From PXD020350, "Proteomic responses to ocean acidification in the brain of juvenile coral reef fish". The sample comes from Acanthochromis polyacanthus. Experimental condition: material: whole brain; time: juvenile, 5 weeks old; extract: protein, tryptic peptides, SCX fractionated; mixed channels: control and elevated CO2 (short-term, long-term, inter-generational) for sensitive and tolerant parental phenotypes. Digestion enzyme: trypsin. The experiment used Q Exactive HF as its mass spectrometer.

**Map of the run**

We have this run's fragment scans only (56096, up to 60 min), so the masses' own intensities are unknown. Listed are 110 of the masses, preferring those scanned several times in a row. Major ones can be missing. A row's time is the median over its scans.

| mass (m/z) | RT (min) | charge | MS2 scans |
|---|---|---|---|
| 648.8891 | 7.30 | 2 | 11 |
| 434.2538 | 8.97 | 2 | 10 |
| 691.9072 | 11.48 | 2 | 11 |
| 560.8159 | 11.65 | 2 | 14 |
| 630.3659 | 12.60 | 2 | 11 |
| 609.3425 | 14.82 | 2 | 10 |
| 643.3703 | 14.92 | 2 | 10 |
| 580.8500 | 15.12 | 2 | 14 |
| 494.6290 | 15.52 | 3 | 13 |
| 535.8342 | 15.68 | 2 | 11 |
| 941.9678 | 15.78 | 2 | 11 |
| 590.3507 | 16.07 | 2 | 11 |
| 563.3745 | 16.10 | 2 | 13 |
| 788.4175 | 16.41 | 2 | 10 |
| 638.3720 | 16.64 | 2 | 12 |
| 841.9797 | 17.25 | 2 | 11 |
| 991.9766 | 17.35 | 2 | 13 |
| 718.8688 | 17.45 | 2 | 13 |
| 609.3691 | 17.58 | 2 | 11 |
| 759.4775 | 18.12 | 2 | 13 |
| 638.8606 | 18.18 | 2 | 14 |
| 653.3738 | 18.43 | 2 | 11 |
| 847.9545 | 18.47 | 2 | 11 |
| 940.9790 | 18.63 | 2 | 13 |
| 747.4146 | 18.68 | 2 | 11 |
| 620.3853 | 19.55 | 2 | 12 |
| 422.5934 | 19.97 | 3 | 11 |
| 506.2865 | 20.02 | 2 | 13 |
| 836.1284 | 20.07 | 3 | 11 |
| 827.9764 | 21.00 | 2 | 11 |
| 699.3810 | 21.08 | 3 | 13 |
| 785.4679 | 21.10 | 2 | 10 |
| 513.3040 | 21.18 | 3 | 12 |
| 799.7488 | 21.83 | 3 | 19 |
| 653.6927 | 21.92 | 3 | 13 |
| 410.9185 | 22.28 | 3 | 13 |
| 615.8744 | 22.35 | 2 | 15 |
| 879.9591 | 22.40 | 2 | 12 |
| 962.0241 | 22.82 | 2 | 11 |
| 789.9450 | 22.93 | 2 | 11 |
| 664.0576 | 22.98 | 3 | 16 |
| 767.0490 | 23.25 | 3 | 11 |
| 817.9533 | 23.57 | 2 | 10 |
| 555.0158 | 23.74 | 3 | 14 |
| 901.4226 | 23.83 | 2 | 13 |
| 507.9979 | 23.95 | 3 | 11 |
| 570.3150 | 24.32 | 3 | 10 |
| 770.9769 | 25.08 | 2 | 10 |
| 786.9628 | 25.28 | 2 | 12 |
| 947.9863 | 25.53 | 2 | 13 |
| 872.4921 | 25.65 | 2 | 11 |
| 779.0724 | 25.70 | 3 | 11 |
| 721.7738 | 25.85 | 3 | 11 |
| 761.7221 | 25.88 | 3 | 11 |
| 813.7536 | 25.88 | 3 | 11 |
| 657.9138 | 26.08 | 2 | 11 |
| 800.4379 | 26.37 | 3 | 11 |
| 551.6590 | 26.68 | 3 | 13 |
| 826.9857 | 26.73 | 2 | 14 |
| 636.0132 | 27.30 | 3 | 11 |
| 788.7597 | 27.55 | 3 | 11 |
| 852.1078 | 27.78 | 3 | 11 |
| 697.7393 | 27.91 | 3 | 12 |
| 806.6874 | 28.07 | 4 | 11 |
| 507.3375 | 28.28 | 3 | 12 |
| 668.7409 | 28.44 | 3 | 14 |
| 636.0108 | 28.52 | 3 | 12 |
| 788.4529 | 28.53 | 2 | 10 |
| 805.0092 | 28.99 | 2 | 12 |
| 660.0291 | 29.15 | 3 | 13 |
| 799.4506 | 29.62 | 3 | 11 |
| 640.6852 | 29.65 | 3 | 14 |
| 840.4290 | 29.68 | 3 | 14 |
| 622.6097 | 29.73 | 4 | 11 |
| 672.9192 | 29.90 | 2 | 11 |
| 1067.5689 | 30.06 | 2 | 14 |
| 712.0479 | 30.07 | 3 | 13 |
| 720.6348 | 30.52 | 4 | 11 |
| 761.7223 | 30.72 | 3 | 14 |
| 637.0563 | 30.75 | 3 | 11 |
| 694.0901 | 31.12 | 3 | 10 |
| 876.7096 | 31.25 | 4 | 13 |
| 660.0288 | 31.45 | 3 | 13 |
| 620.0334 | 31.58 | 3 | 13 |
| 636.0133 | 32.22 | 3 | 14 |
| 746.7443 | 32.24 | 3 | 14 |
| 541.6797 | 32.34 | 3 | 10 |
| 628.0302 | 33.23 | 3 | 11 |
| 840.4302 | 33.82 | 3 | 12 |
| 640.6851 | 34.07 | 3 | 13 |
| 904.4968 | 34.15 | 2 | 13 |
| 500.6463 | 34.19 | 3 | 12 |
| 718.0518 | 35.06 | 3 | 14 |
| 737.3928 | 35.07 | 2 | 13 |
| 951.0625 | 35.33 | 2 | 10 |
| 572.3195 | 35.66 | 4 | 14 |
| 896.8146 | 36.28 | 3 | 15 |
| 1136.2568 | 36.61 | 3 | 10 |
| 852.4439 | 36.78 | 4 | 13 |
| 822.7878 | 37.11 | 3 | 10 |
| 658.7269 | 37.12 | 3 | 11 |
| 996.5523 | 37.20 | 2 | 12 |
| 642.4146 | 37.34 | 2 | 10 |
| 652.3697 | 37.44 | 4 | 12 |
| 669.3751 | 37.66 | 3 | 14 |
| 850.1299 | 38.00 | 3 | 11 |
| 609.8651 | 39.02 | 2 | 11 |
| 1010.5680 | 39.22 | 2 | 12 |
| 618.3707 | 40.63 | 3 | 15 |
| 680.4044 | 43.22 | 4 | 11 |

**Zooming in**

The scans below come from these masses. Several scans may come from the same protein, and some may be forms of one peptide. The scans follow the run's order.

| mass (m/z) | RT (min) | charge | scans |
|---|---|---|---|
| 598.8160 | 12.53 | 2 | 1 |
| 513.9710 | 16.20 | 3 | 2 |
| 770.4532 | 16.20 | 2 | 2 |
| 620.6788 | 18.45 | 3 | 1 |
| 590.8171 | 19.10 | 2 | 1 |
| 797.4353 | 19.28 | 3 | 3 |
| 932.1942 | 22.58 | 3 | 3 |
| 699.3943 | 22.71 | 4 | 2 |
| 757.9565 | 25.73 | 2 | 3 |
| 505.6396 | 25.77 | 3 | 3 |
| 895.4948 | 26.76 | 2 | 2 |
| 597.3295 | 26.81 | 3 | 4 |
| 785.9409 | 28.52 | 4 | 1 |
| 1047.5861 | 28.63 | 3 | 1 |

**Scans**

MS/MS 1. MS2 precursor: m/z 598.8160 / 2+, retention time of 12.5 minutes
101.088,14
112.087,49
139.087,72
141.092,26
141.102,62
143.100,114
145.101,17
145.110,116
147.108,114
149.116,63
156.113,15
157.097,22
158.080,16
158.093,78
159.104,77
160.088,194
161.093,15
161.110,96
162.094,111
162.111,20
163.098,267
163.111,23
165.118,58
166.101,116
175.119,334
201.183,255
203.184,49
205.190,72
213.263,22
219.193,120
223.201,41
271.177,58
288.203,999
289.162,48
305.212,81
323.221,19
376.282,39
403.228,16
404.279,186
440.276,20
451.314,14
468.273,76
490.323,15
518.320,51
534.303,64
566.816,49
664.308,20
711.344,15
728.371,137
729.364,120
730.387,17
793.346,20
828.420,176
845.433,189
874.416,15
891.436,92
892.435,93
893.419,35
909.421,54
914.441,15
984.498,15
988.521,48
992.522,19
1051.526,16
Peaks accounted for:
175.12,y1
288.20,y2
403.23,y3
793.35,y6
404.28,b1
518.32,b2
909.42,b5
158.09,y1-NH3
271.18,y2-NH3
376.28,a1
490.32,a2
566.82,prec-CH4SO^2
112.09,imm(R-NH3)
305.21,intact tag
Sequences that fit: {"(+304.21)-VNM(+15.99)EDLR": 0.99}
Protein: Septin (A0A3Q1F244)

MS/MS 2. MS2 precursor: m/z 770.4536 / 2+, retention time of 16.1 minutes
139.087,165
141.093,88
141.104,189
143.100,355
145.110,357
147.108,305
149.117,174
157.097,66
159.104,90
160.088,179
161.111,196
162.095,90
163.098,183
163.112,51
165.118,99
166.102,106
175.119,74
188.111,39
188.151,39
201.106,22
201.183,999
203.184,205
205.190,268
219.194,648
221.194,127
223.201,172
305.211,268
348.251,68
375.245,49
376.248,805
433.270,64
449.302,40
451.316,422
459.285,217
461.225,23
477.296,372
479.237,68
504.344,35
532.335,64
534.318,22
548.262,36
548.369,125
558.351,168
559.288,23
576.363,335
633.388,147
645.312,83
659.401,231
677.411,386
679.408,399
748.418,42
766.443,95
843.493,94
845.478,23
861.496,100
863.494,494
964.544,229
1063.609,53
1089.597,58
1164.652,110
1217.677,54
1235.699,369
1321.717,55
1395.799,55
Peaks accounted for:
451.32,y1
679.41,y3
766.44,y4
863.49,y5
964.54,y6
1063.61,y7
1164.65,y8
376.25,b1
477.30,b2
576.36,b3
677.41,b4
861.50,b6
1089.60,b8
845.48,y5-H2O
459.29,b2-H2O
558.35,b3-H2O
659.40,b4-H2O
348.25,a1
449.30,a2
548.37,a3
305.21,intact tag
Sequences that fit: {"(+304.21)-ATVTPSPMK(+304.21)": 0.99}
Protein: Nuclear casein kinase and cyclin-dependent kinase substrate 1a (A0A3Q1G2D3)

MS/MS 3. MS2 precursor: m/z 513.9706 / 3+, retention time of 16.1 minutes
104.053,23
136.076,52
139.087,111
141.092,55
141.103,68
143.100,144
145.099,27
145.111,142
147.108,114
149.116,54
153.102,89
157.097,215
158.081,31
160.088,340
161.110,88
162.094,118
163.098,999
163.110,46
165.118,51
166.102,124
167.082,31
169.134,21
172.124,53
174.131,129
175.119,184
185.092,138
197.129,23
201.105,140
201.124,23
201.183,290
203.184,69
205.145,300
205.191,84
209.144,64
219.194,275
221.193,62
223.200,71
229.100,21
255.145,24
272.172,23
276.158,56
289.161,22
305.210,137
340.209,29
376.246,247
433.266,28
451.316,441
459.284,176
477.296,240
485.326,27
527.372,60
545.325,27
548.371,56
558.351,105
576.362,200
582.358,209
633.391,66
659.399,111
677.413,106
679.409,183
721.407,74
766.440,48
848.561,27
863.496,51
Same neutral mass as scan 2, at another charge and at about the same time. Recurring here: that scan's b1, b2, b3, b4, y1, y3, y4 and y5.
Peaks accounted for:
451.32,y1
582.36,y2
679.41,y3
340.21,y3^2
766.44,y4
863.50,y5
376.25,b1
477.30,b2
576.36,b3
677.41,b4
459.28,b2-H2O
558.35,b3-H2O
659.40,b4-H2O
548.37,a3
104.05,imm(M)
305.21,intact tag
Sequences that fit: {"(+304.21)-ATVTPSPMK(+304.21)": 0.99}
Protein: Nuclear casein kinase and cyclin-dependent kinase substrate 1a (A0A3Q1G2D3)

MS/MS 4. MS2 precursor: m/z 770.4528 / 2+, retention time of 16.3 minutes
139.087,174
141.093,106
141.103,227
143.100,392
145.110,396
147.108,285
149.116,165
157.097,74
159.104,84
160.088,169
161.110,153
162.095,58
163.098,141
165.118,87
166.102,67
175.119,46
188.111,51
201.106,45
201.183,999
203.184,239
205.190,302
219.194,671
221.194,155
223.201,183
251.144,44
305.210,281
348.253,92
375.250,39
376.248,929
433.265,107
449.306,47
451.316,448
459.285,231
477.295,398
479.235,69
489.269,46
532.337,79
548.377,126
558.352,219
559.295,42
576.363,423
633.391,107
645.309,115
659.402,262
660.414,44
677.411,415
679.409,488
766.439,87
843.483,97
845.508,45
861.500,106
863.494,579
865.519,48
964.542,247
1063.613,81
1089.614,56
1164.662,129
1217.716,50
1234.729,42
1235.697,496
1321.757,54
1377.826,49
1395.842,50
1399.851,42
The same neutral mass as scan 3, in a different charge state and at about the same time. Recurring here: scan 3's b1, b2, b3, b4, y1, y3, y4 and y5.
Peaks accounted for:
451.32,y1
679.41,y3
766.44,y4
863.49,y5
964.54,y6
1063.61,y7
1164.66,y8
376.25,b1
477.30,b2
576.36,b3
677.41,b4
861.50,b6
459.29,b2-H2O
558.35,b3-H2O
659.40,b4-H2O
843.48,b6-H2O
348.25,a1
449.31,a2
548.38,a3
305.21,intact tag
Sequences that fit: {"(+304.21)-ATVTPSPMK(+304.21)": 0.99}
Protein: Nuclear casein kinase and cyclin-dependent kinase substrate 1a (A0A3Q1G2D3)

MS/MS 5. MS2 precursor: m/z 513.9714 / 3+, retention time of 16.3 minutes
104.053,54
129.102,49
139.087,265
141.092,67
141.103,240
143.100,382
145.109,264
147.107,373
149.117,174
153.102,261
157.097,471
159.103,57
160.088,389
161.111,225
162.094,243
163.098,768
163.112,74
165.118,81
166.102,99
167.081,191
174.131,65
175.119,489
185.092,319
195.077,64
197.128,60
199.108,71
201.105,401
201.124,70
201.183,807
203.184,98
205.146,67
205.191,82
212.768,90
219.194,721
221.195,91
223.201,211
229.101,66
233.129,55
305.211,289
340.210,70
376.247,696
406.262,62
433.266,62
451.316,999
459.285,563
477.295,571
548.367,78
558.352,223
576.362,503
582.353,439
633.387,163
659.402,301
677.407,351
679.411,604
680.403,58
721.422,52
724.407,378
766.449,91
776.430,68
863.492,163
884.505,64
Same neutral mass as scan 2, at another charge and at about the same time. Shared peaks include scan 2's b1, b2, b3, b4, y1, y3, y4 and y5.
Peaks accounted for:
451.32,y1
582.35,y2
679.41,y3
340.21,y3^2
766.45,y4
863.49,y5
376.25,b1
477.30,b2
576.36,b3
677.41,b4
459.29,b2-H2O
558.35,b3-H2O
659.40,b4-H2O
548.37,a3
104.05,imm(M)
305.21,intact tag
Sequences that fit: {"(+304.21)-ATVTPSPMK(+304.21)": 0.99}
Protein: Nuclear casein kinase and cyclin-dependent kinase substrate 1a (A0A3Q1G2D3)

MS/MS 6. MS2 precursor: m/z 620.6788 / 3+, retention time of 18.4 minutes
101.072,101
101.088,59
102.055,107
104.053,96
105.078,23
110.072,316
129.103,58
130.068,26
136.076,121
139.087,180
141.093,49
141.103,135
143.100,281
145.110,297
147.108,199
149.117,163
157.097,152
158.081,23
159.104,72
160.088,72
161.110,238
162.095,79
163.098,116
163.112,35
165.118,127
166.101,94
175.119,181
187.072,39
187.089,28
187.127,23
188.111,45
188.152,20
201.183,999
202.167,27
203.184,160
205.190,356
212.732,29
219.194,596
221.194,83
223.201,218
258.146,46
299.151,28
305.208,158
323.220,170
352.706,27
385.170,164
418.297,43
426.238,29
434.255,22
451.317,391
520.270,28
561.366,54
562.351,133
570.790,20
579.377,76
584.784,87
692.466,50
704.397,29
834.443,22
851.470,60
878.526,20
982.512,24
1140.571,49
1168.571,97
Peaks accounted for:
451.32,y1
579.38,y2
692.47,y3
878.53,y5
704.40,b3
352.71,b3^2
851.47,b4
426.24,b4^2
982.51,b5
520.27,b6^2
1168.57,b7
584.78,b7^2
561.37,y2-H2O
562.35,y2-NH3
834.44,b4-NH3
1140.57,a7
101.07,imm(Q)
102.06,imm(E)
104.05,imm(M)
Sequences that fit: {"(+304.21)-RNEFMGELQK(+304.21)": 0.90}
Protein: Septin (A0A3Q1F244)

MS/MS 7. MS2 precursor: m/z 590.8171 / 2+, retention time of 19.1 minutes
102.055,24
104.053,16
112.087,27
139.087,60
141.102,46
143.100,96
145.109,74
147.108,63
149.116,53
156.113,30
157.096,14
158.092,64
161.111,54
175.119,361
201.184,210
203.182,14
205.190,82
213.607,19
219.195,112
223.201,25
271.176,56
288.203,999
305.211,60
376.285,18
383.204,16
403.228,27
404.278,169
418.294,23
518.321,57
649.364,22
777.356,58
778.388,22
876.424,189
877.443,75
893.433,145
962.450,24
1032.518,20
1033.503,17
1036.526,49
Against scan 1, the neutral mass is about 16.00 Da lighter. The peaks in common include that scan's b1, b2, y1, y2 and y3. Shifted by that mass: scan 1's b5 to 893.43, y6 to 777.36.
Peaks accounted for:
175.12,y1
288.20,y2
403.23,y3
777.36,y6
404.28,b1
518.32,b2
649.36,b3
893.43,b5
158.09,y1-NH3
271.18,y2-NH3
376.29,a1
102.06,imm(E)
104.05,imm(M)
112.09,imm(R-NH3)
305.21,intact tag
Sequences that fit: {"(+304.21)-VNMEDLR": 0.99}
Protein: Septin (A0A3Q1F244)

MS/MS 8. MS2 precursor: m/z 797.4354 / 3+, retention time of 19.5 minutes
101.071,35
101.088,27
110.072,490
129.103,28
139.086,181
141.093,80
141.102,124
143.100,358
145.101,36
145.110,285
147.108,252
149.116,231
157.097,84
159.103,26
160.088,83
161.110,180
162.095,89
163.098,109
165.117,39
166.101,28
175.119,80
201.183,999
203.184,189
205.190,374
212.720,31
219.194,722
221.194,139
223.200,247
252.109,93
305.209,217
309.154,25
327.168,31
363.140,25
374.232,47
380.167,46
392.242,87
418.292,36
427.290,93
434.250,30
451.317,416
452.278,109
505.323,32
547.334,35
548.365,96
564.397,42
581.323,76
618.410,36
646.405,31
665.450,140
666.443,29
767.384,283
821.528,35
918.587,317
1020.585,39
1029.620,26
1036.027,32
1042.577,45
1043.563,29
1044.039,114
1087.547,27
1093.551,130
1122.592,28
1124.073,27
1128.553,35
Peaks accounted for:
451.32,y1
564.40,y2
665.45,y3
821.53,y5
918.59,y6
452.28,b1
581.32,b2
767.38,b4
1093.55,b7
1029.62,y7-NH3
309.15,PTQ-H2O internal
327.17,PTQ internal
380.17,QHN internal
101.07,imm(Q)
110.07,imm(H)
305.21,intact tag
Sequences that fit: {"(+304.21)-FEGEPTQHNQPGVTLK(+304.21)": 0.99}
Protein: Septin (A0A3Q1F244)

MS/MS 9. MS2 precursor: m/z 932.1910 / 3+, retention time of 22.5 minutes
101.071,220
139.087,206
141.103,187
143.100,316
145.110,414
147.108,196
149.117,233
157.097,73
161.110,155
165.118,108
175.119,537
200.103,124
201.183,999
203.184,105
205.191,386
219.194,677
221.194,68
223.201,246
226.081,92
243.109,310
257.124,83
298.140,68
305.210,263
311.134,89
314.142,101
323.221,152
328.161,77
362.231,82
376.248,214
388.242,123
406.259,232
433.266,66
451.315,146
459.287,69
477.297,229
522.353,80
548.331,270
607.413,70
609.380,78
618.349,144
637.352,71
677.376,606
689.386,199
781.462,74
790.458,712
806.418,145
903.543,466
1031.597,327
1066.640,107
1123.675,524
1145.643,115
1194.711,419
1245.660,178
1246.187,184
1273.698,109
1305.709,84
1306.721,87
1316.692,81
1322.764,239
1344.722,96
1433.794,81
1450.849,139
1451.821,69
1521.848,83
Peaks accounted for:
175.12,y1
607.41,y2
1066.64,y7
1123.68,y8
1194.71,y9
1322.76,y10
1450.85,y11
1521.85,y12
406.26,b1
477.30,b2
548.33,b3
677.38,b4
790.46,b5
903.54,b6
1031.60,b7
1145.64,b8
1273.70,b9
1344.72,b10
1433.79,y11-NH3
459.29,b2-H2O
200.10,QA internal
243.11,QN internal
257.12,QQ internal
314.14,NQA internal
328.16,QAQ internal
101.07,imm(Q)
305.21,intact tag
Sequences that fit: {"(+304.21)-TAAELLQNQAQQAGGSTTLK(+304.21)R": 0.99}
Protein: Septin (A0A3Q1F244)

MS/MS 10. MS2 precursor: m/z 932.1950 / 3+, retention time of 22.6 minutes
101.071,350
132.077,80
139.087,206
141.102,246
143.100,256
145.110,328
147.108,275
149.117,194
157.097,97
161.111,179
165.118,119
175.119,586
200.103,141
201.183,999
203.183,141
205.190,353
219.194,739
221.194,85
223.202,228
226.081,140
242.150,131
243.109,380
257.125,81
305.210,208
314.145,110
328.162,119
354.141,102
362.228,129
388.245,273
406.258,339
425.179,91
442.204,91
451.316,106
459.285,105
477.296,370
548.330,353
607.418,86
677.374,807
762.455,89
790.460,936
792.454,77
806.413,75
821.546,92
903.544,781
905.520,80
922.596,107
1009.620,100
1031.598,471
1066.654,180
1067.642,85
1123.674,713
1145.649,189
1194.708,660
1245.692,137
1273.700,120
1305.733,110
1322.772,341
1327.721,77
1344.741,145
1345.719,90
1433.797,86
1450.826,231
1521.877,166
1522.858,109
The same precursor as scan 9 and at about the same time. The peaks in common include scan 9's y1, y2, y7, y8, y9, y10, y11 and y12.
Peaks accounted for:
175.12,y1
607.42,y2
821.55,y4
922.60,y5
1009.62,y6
1066.65,y7
1123.67,y8
1194.71,y9
1322.77,y10
1450.83,y11
1521.88,y12
406.26,b1
477.30,b2
548.33,b3
677.37,b4
790.46,b5
903.54,b6
1031.60,b7
1145.65,b8
1273.70,b9
1344.74,b10
1305.73,y10-NH3
1433.80,y11-NH3
459.29,b2-H2O
1327.72,b10-NH3
200.10,QA internal
242.15,LQ internal
243.11,QN internal
257.13,QQ internal
314.15,NQA internal
328.16,QAQ internal
442.20,QNQA internal
101.07,imm(Q)
305.21,intact tag
Sequences that fit: {"(+304.21)-TAAELLQNQAQQAGGSTTLK(+304.21)R": 0.99}
Protein: Septin (A0A3Q1F244)

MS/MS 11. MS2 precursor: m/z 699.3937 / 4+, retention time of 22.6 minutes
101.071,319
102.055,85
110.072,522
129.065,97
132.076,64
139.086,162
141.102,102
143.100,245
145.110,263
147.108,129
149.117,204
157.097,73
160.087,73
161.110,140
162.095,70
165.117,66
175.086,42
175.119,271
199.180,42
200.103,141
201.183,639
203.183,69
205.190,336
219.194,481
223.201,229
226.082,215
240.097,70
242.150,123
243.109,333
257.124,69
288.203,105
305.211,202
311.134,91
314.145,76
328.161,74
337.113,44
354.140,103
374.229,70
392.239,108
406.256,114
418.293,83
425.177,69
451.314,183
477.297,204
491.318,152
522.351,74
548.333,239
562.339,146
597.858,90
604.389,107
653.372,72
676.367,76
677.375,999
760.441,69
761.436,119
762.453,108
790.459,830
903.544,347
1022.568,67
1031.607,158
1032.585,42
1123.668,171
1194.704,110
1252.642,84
Same neutral mass as scan 9, in a different charge state and at about the same time. Shared peaks include that scan's b3, b4, b5, b6, b7, y1, y8 and y9.
Peaks accounted for:
175.12,y1
1123.67,y8
562.34,y8^2
1194.70,y9
597.86,y9^2
761.44,y12^2
406.26,b1
477.30,b2
548.33,b3
677.38,b4
790.46,b5
903.54,b6
1031.61,b7
653.37,y10-NH3^2
257.12,QAG internal
314.15,NQA internal
328.16,QAQ internal
101.07,imm(Q)
102.06,imm(E)
305.21,intact tag
Sequences that fit: {"(+304.21)-TAAELLQNQAQQAGGSTTLK(+304.21)R": 0.99}
Protein: Septin (A0A3Q1F244)

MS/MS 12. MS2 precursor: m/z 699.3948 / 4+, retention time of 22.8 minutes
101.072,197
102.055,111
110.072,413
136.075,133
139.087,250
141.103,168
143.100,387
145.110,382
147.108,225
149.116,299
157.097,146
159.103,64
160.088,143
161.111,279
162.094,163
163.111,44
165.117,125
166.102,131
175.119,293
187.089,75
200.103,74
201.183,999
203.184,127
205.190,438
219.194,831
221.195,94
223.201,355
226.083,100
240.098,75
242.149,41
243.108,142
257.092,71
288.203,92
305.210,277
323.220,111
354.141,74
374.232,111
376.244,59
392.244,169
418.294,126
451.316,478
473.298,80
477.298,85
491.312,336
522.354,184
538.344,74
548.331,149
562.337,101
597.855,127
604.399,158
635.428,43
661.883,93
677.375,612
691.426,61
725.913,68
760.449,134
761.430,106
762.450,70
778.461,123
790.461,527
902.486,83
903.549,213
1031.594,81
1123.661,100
The same neutral mass as scan 9, in a different charge state and at about the same time. Recurring here: that scan's b2, b3, b4, b5, b6, b7, y1 and y8.
Peaks accounted for:
175.12,y1
1123.66,y8
562.34,y8^2
597.86,y9^2
661.88,y10^2
725.91,y11^2
761.43,y12^2
477.30,b2
548.33,b3
677.38,b4
790.46,b5
903.55,b6
1031.59,b7
101.07,imm(Q)
102.06,imm(E)
305.21,intact tag
Sequences that fit: {"(+304.21)-TAAELLQNQAQQAGGSTTLK(+304.21)R": 0.99}
Protein: Septin (A0A3Q1F244)

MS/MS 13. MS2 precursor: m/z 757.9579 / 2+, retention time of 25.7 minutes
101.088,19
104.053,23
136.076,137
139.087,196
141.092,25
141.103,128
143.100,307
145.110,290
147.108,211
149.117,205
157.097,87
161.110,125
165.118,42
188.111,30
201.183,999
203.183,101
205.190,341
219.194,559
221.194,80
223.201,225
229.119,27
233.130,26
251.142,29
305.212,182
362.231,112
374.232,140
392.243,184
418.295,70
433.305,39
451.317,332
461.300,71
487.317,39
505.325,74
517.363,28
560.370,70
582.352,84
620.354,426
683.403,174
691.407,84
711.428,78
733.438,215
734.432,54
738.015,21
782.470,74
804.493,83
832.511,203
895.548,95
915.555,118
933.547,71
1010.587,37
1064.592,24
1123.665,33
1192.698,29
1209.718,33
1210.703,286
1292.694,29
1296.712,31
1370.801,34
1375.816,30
Peaks accounted for:
451.32,y1
582.35,y2
683.40,y3
782.47,y4
895.55,y5
1010.59,y6
1123.67,y7
392.24,b1
505.33,b2
620.35,b3
733.44,b4
832.51,b5
933.55,b6
1064.59,b7
433.31,y1-H2O
487.32,b2-H2O
104.05,imm(M)
305.21,intact tag
Sequences that fit: {"(+304.21)-SLDLVTMK(+304.21)": 0.65, "(+304.21)-SIDLVTMK(+304.21)": 0.35}
Protein: Septin (A0A3Q1F244)
Likely interfering peptide: (+304.21)-GVVMLPYK(+304.21)/2 at m/z 757.96, with b2 461.30, b3 560.37, b4 691.41, y3 711.43, b5 804.49

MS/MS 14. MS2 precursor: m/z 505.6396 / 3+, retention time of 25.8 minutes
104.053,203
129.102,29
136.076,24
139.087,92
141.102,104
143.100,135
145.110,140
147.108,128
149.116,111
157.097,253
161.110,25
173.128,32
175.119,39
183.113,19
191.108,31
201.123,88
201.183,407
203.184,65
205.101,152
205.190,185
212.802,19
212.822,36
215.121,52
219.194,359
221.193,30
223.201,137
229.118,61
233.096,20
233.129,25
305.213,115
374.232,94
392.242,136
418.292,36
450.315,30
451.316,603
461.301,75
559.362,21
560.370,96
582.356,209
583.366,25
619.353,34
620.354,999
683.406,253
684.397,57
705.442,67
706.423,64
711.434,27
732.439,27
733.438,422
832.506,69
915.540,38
Peaks accounted for:
451.32,y1
582.36,y2
683.41,y3
392.24,b1
620.35,b3
733.44,b4
832.51,b5
915.54,b6-H2O
705.44,a4
173.13,VT-CO internal
183.11,VT-H2O internal
201.12,VT internal
205.10,TM-CO internal
229.12,LD internal
233.10,TM internal
104.05,imm(M)
305.21,intact tag
Sequences that fit: {"(+304.21)-SLDLVTMK(+304.21)": 0.65, "(+304.21)-SIDLVTMK(+304.21)": 0.35}
Protein: Septin (A0A3Q1F244)

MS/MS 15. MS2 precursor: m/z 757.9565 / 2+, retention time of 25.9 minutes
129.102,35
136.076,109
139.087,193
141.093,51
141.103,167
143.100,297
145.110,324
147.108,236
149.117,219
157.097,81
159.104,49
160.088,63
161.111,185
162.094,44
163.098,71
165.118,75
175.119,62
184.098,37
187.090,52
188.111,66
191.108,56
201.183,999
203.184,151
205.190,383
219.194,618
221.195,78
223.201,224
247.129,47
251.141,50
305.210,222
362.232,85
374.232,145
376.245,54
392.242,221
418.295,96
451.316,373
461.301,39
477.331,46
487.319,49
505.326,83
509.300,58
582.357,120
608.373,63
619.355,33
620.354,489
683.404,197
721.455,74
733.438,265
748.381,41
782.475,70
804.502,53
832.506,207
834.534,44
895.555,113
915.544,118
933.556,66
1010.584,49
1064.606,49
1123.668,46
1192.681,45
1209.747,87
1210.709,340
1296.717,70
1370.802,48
Peaks accounted for:
451.32,y1
582.36,y2
683.40,y3
782.48,y4
895.56,y5
1010.58,y6
1123.67,y7
392.24,b1
505.33,b2
620.35,b3
733.44,b4
832.51,b5
933.56,b6
487.32,b2-H2O
915.54,b6-H2O
477.33,a2
305.21,intact tag
Sequences that fit: {"(+304.21)-SLDLVTMK(+304.21)": 0.65, "(+304.21)-SIDLVTMK(+304.21)": 0.35}
Protein: Septin (A0A3Q1F244)

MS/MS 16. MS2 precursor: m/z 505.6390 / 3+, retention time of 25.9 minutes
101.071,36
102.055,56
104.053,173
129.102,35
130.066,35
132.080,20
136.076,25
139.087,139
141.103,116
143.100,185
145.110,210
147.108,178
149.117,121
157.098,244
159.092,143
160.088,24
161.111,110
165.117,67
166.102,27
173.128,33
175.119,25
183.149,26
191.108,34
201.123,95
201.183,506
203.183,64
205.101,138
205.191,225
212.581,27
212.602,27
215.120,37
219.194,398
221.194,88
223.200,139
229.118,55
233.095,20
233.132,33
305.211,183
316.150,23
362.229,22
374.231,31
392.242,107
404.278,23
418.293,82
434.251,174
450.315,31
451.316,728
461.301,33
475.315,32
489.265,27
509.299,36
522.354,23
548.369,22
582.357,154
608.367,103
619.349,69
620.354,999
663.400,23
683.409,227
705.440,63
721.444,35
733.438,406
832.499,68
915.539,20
Peaks accounted for:
451.32,y1
582.36,y2
683.41,y3
392.24,b1
620.35,b3
733.44,b4
832.50,b5
915.54,b6-H2O
705.44,a4
104.05,imm(M)
305.21,intact tag
Sequences that fit: {"(+304.21)-SLDLVTMK(+304.21)": 0.65, "(+304.21)-SIDLVTMK(+304.21)": 0.35}
Protein: Septin (A0A3Q1F244)

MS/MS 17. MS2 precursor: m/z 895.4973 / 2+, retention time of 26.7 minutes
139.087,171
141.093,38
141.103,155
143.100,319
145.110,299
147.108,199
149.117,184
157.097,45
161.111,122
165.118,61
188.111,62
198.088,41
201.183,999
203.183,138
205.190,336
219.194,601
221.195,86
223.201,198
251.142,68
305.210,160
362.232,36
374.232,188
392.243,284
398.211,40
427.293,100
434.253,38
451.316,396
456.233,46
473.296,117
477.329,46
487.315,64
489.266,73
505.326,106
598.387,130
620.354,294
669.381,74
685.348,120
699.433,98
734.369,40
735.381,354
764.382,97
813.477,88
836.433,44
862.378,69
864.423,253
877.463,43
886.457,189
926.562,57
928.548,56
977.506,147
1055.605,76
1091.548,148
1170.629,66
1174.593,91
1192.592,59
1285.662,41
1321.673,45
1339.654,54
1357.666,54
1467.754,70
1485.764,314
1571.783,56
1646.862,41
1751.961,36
Peaks accounted for:
451.32,y1
598.39,y2
699.43,y3
813.48,y4
926.56,y5
1055.61,y6
1170.63,y7
1285.66,y8
392.24,b1
505.33,b2
620.35,b3
735.38,b4
864.42,b5
977.51,b6
1091.55,b7
1192.59,b8
1339.65,b9
487.32,b2-H2O
1174.59,b8-H2O
1321.67,b9-H2O
477.33,a2
836.43,a5
305.21,intact tag
Sequences that fit: {"(+304.21)-SLDDELNTFK(+304.21)": 0.90}
Protein: Septin (A0A3Q1F244)

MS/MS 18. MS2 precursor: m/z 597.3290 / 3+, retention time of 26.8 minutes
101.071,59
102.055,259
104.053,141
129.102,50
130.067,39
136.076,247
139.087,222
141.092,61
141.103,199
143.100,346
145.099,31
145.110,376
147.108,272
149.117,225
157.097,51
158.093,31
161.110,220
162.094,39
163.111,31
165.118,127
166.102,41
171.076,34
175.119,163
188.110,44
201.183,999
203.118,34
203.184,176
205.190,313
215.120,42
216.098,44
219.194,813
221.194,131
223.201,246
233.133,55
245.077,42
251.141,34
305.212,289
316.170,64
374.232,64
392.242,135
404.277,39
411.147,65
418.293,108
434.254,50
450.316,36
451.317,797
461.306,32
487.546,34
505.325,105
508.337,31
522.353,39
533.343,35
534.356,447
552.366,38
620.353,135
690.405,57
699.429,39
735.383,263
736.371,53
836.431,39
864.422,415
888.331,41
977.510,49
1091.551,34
The same neutral mass as scan 17, at another charge and at about the same time. Recurring here: scan 17's b2, b3, b4, b5, b6, b7, y1 and y3.
Peaks accounted for:
451.32,y1
699.43,y3
392.24,b1
505.33,b2
620.35,b3
735.38,b4
864.42,b5
977.51,b6
1091.55,b7
836.43,a5
102.06,imm(E)
305.21,intact tag
Sequences that fit: {"(+304.21)-SLDDELNTFK(+304.21)": 0.99}
Protein: Septin (A0A3Q1F244)

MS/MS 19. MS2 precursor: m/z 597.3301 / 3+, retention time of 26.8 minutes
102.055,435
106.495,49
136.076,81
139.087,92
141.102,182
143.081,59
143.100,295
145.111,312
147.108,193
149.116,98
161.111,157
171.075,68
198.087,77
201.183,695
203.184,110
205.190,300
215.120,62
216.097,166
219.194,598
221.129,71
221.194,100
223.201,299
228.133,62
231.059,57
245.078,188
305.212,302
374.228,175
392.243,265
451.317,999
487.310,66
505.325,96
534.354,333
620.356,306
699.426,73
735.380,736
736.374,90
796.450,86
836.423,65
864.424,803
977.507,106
Same precursor as scan 18 and at about the same time. Shared peaks include scan 18's b1, b2, b3, b4, b5, b6, y1 and y3.
Peaks accounted for:
451.32,y1
699.43,y3
392.24,b1
505.33,b2
620.36,b3
735.38,b4
864.42,b5
977.51,b6
796.45,y4-NH3
487.31,b2-H2O
836.42,a5
102.06,imm(E)
305.21,intact tag
Sequences that fit: {"(+304.21)-SLDDELNTFK(+304.21)": 0.99}
Protein: Septin (A0A3Q1F244)

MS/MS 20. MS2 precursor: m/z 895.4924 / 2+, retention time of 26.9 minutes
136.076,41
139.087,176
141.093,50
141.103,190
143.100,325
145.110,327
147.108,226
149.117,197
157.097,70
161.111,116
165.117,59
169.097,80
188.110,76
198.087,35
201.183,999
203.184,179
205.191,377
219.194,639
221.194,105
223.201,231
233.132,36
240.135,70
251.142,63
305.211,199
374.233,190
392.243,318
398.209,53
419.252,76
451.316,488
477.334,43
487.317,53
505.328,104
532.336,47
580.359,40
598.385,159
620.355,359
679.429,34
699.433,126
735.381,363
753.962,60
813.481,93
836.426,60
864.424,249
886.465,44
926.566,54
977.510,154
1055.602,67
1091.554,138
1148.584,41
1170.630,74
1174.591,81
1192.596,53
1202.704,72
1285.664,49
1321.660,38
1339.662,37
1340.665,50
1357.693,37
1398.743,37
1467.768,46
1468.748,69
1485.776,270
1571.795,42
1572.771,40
The same neutral mass as scan 19, in a different charge state and at about the same time. Shared peaks include that scan's b1, b2, b3, b4, b5, b6, y1 and y3.
Peaks accounted for:
451.32,y1
598.39,y2
699.43,y3
813.48,y4
926.57,y5
1055.60,y6
1170.63,y7
1285.66,y8
1398.74,y9
392.24,b1
505.33,b2
620.36,b3
735.38,b4
864.42,b5
977.51,b6
1091.55,b7
1192.60,b8
1339.66,b9
487.32,b2-H2O
1174.59,b8-H2O
1321.66,b9-H2O
477.33,a2
836.43,a5
305.21,intact tag
1340.67,b9 isotope
Sequences that fit: {"(+304.21)-SLDDELNTFK(+304.21)": 0.99}
Protein: Septin (A0A3Q1F244)

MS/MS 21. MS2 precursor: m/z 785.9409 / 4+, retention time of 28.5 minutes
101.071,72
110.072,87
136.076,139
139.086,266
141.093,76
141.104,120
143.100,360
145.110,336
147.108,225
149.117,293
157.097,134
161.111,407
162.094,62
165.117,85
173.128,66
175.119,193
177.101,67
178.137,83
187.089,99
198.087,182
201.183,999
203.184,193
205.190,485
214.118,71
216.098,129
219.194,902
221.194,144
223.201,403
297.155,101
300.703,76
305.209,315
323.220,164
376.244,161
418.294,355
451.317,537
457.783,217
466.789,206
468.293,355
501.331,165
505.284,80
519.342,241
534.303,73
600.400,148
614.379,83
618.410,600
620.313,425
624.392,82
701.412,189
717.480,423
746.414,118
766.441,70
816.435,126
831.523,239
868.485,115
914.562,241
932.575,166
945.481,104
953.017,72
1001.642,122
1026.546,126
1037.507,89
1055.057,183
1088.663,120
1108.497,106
Peaks accounted for:
451.32,y1
614.38,y2
701.41,y3
816.44,y4
945.48,y5
746.41,y7^2
953.02,y11^2
1026.55,y12^2
1055.06,y13^2
418.29,b1
519.34,b2
618.41,b3
717.48,b4
831.52,b5
932.58,b6
1088.66,b8
501.33,b2-H2O
600.40,b3-H2O
914.56,b6-H2O
101.07,imm(Q)
136.08,imm(Y)
305.21,intact tag
Sequences that fit: {"(+304.21)-LTVVNTVGFGDQINK(+304.21)EDSYK(+304.21) via the M+1 peak": 0.99}
Protein: Septin (A0A3Q1F244)

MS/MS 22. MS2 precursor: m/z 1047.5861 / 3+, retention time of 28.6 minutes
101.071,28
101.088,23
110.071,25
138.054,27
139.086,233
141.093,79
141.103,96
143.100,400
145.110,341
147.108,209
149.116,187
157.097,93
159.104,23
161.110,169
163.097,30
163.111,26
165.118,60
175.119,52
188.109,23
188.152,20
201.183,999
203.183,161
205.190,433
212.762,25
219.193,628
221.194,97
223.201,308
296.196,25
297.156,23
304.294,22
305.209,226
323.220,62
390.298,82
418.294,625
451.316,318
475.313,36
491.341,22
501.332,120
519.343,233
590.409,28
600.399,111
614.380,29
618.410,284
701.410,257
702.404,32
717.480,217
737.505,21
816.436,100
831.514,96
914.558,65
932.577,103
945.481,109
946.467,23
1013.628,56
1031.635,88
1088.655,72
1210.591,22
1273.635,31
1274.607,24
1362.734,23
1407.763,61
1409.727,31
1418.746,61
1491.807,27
Peaks accounted for:
451.32,y1
614.38,y2
701.41,y3
816.44,y4
945.48,y5
1491.81,y7
418.29,b1
519.34,b2
618.41,b3
717.48,b4
831.51,b5
932.58,b6
1031.64,b7
1088.66,b8
1407.76,b11
501.33,b2-H2O
600.40,b3-H2O
914.56,b6-H2O
1013.63,b7-H2O
390.30,a1
491.34,a2
590.41,a3
101.07,imm(Q)
305.21,intact tag
Sequences that fit: {"(+304.21)-LTVVNTVGFGDQINK(+304.21)EDSYK(+304.21) via the M+1 peak": 0.98}
Protein: Septin (A0A3Q1F244)

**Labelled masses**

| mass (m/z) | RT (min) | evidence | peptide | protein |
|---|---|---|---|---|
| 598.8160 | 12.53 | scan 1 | (+304.21)-VNM(+15.99)EDLR | Septin (A0A3Q1F244) |
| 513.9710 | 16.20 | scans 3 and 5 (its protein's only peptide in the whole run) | (+304.21)-ATVTPSPMK(+304.21) | Nuclear casein kinase and cyclin-dependent kinase substrate 1a (A0A3Q1G2D3) (rests on one peptide) |
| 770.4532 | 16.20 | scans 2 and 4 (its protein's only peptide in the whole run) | (+304.21)-ATVTPSPMK(+304.21) | Nuclear casein kinase and cyclin-dependent kinase substrate 1a (A0A3Q1G2D3) (rests on one peptide) |
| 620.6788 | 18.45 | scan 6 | (+304.21)-RNEFMGELQK(+304.21) | Septin (A0A3Q1F244) |
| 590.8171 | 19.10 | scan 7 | (+304.21)-VNMEDLR | Septin (A0A3Q1F244) |
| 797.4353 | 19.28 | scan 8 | (+304.21)-FEGEPTQHNQPGVTLK(+304.21) | Septin (A0A3Q1F244) |
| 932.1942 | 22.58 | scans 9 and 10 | (+304.21)-TAAELLQNQAQQAGGSTTLK(+304.21)R | Septin (A0A3Q1F244) |
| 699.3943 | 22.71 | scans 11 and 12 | (+304.21)-TAAELLQNQAQQAGGSTTLK(+304.21)R | Septin (A0A3Q1F244) |
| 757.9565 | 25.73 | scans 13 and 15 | (+304.21)-SLDLVTMK(+304.21) (I or L uncertain) | Septin (A0A3Q1F244) |
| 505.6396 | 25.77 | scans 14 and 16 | (+304.21)-SLDLVTMK(+304.21) (I or L uncertain) | Septin (A0A3Q1F244) |
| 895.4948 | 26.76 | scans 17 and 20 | (+304.21)-SLDDELNTFK(+304.21) | Septin (A0A3Q1F244) |
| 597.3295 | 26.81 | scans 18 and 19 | (+304.21)-SLDDELNTFK(+304.21) | Septin (A0A3Q1F244) |
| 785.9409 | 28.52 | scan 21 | (+304.21)-LTVVNTVGFGDQINK(+304.21)EDSYK(+304.21) via the M+1 peak | Septin (A0A3Q1F244) |
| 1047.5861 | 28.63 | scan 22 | (+304.21)-LTVVNTVGFGDQINK(+304.21)EDSYK(+304.21) via the M+1 peak | Septin (A0A3Q1F244) |

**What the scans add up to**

- Scans 1, 6, 7, 8, 9, 10, 11, 12, 13, 14, 15, 16, 17, 18, 19, 20, 21 and 22: 7 peptides of Septin (A0A3Q1F244). These scans cover residues 67-82, 97-116, 164-171, 281-287, 328-337, 388-397 and 401-421 of its 427 residues.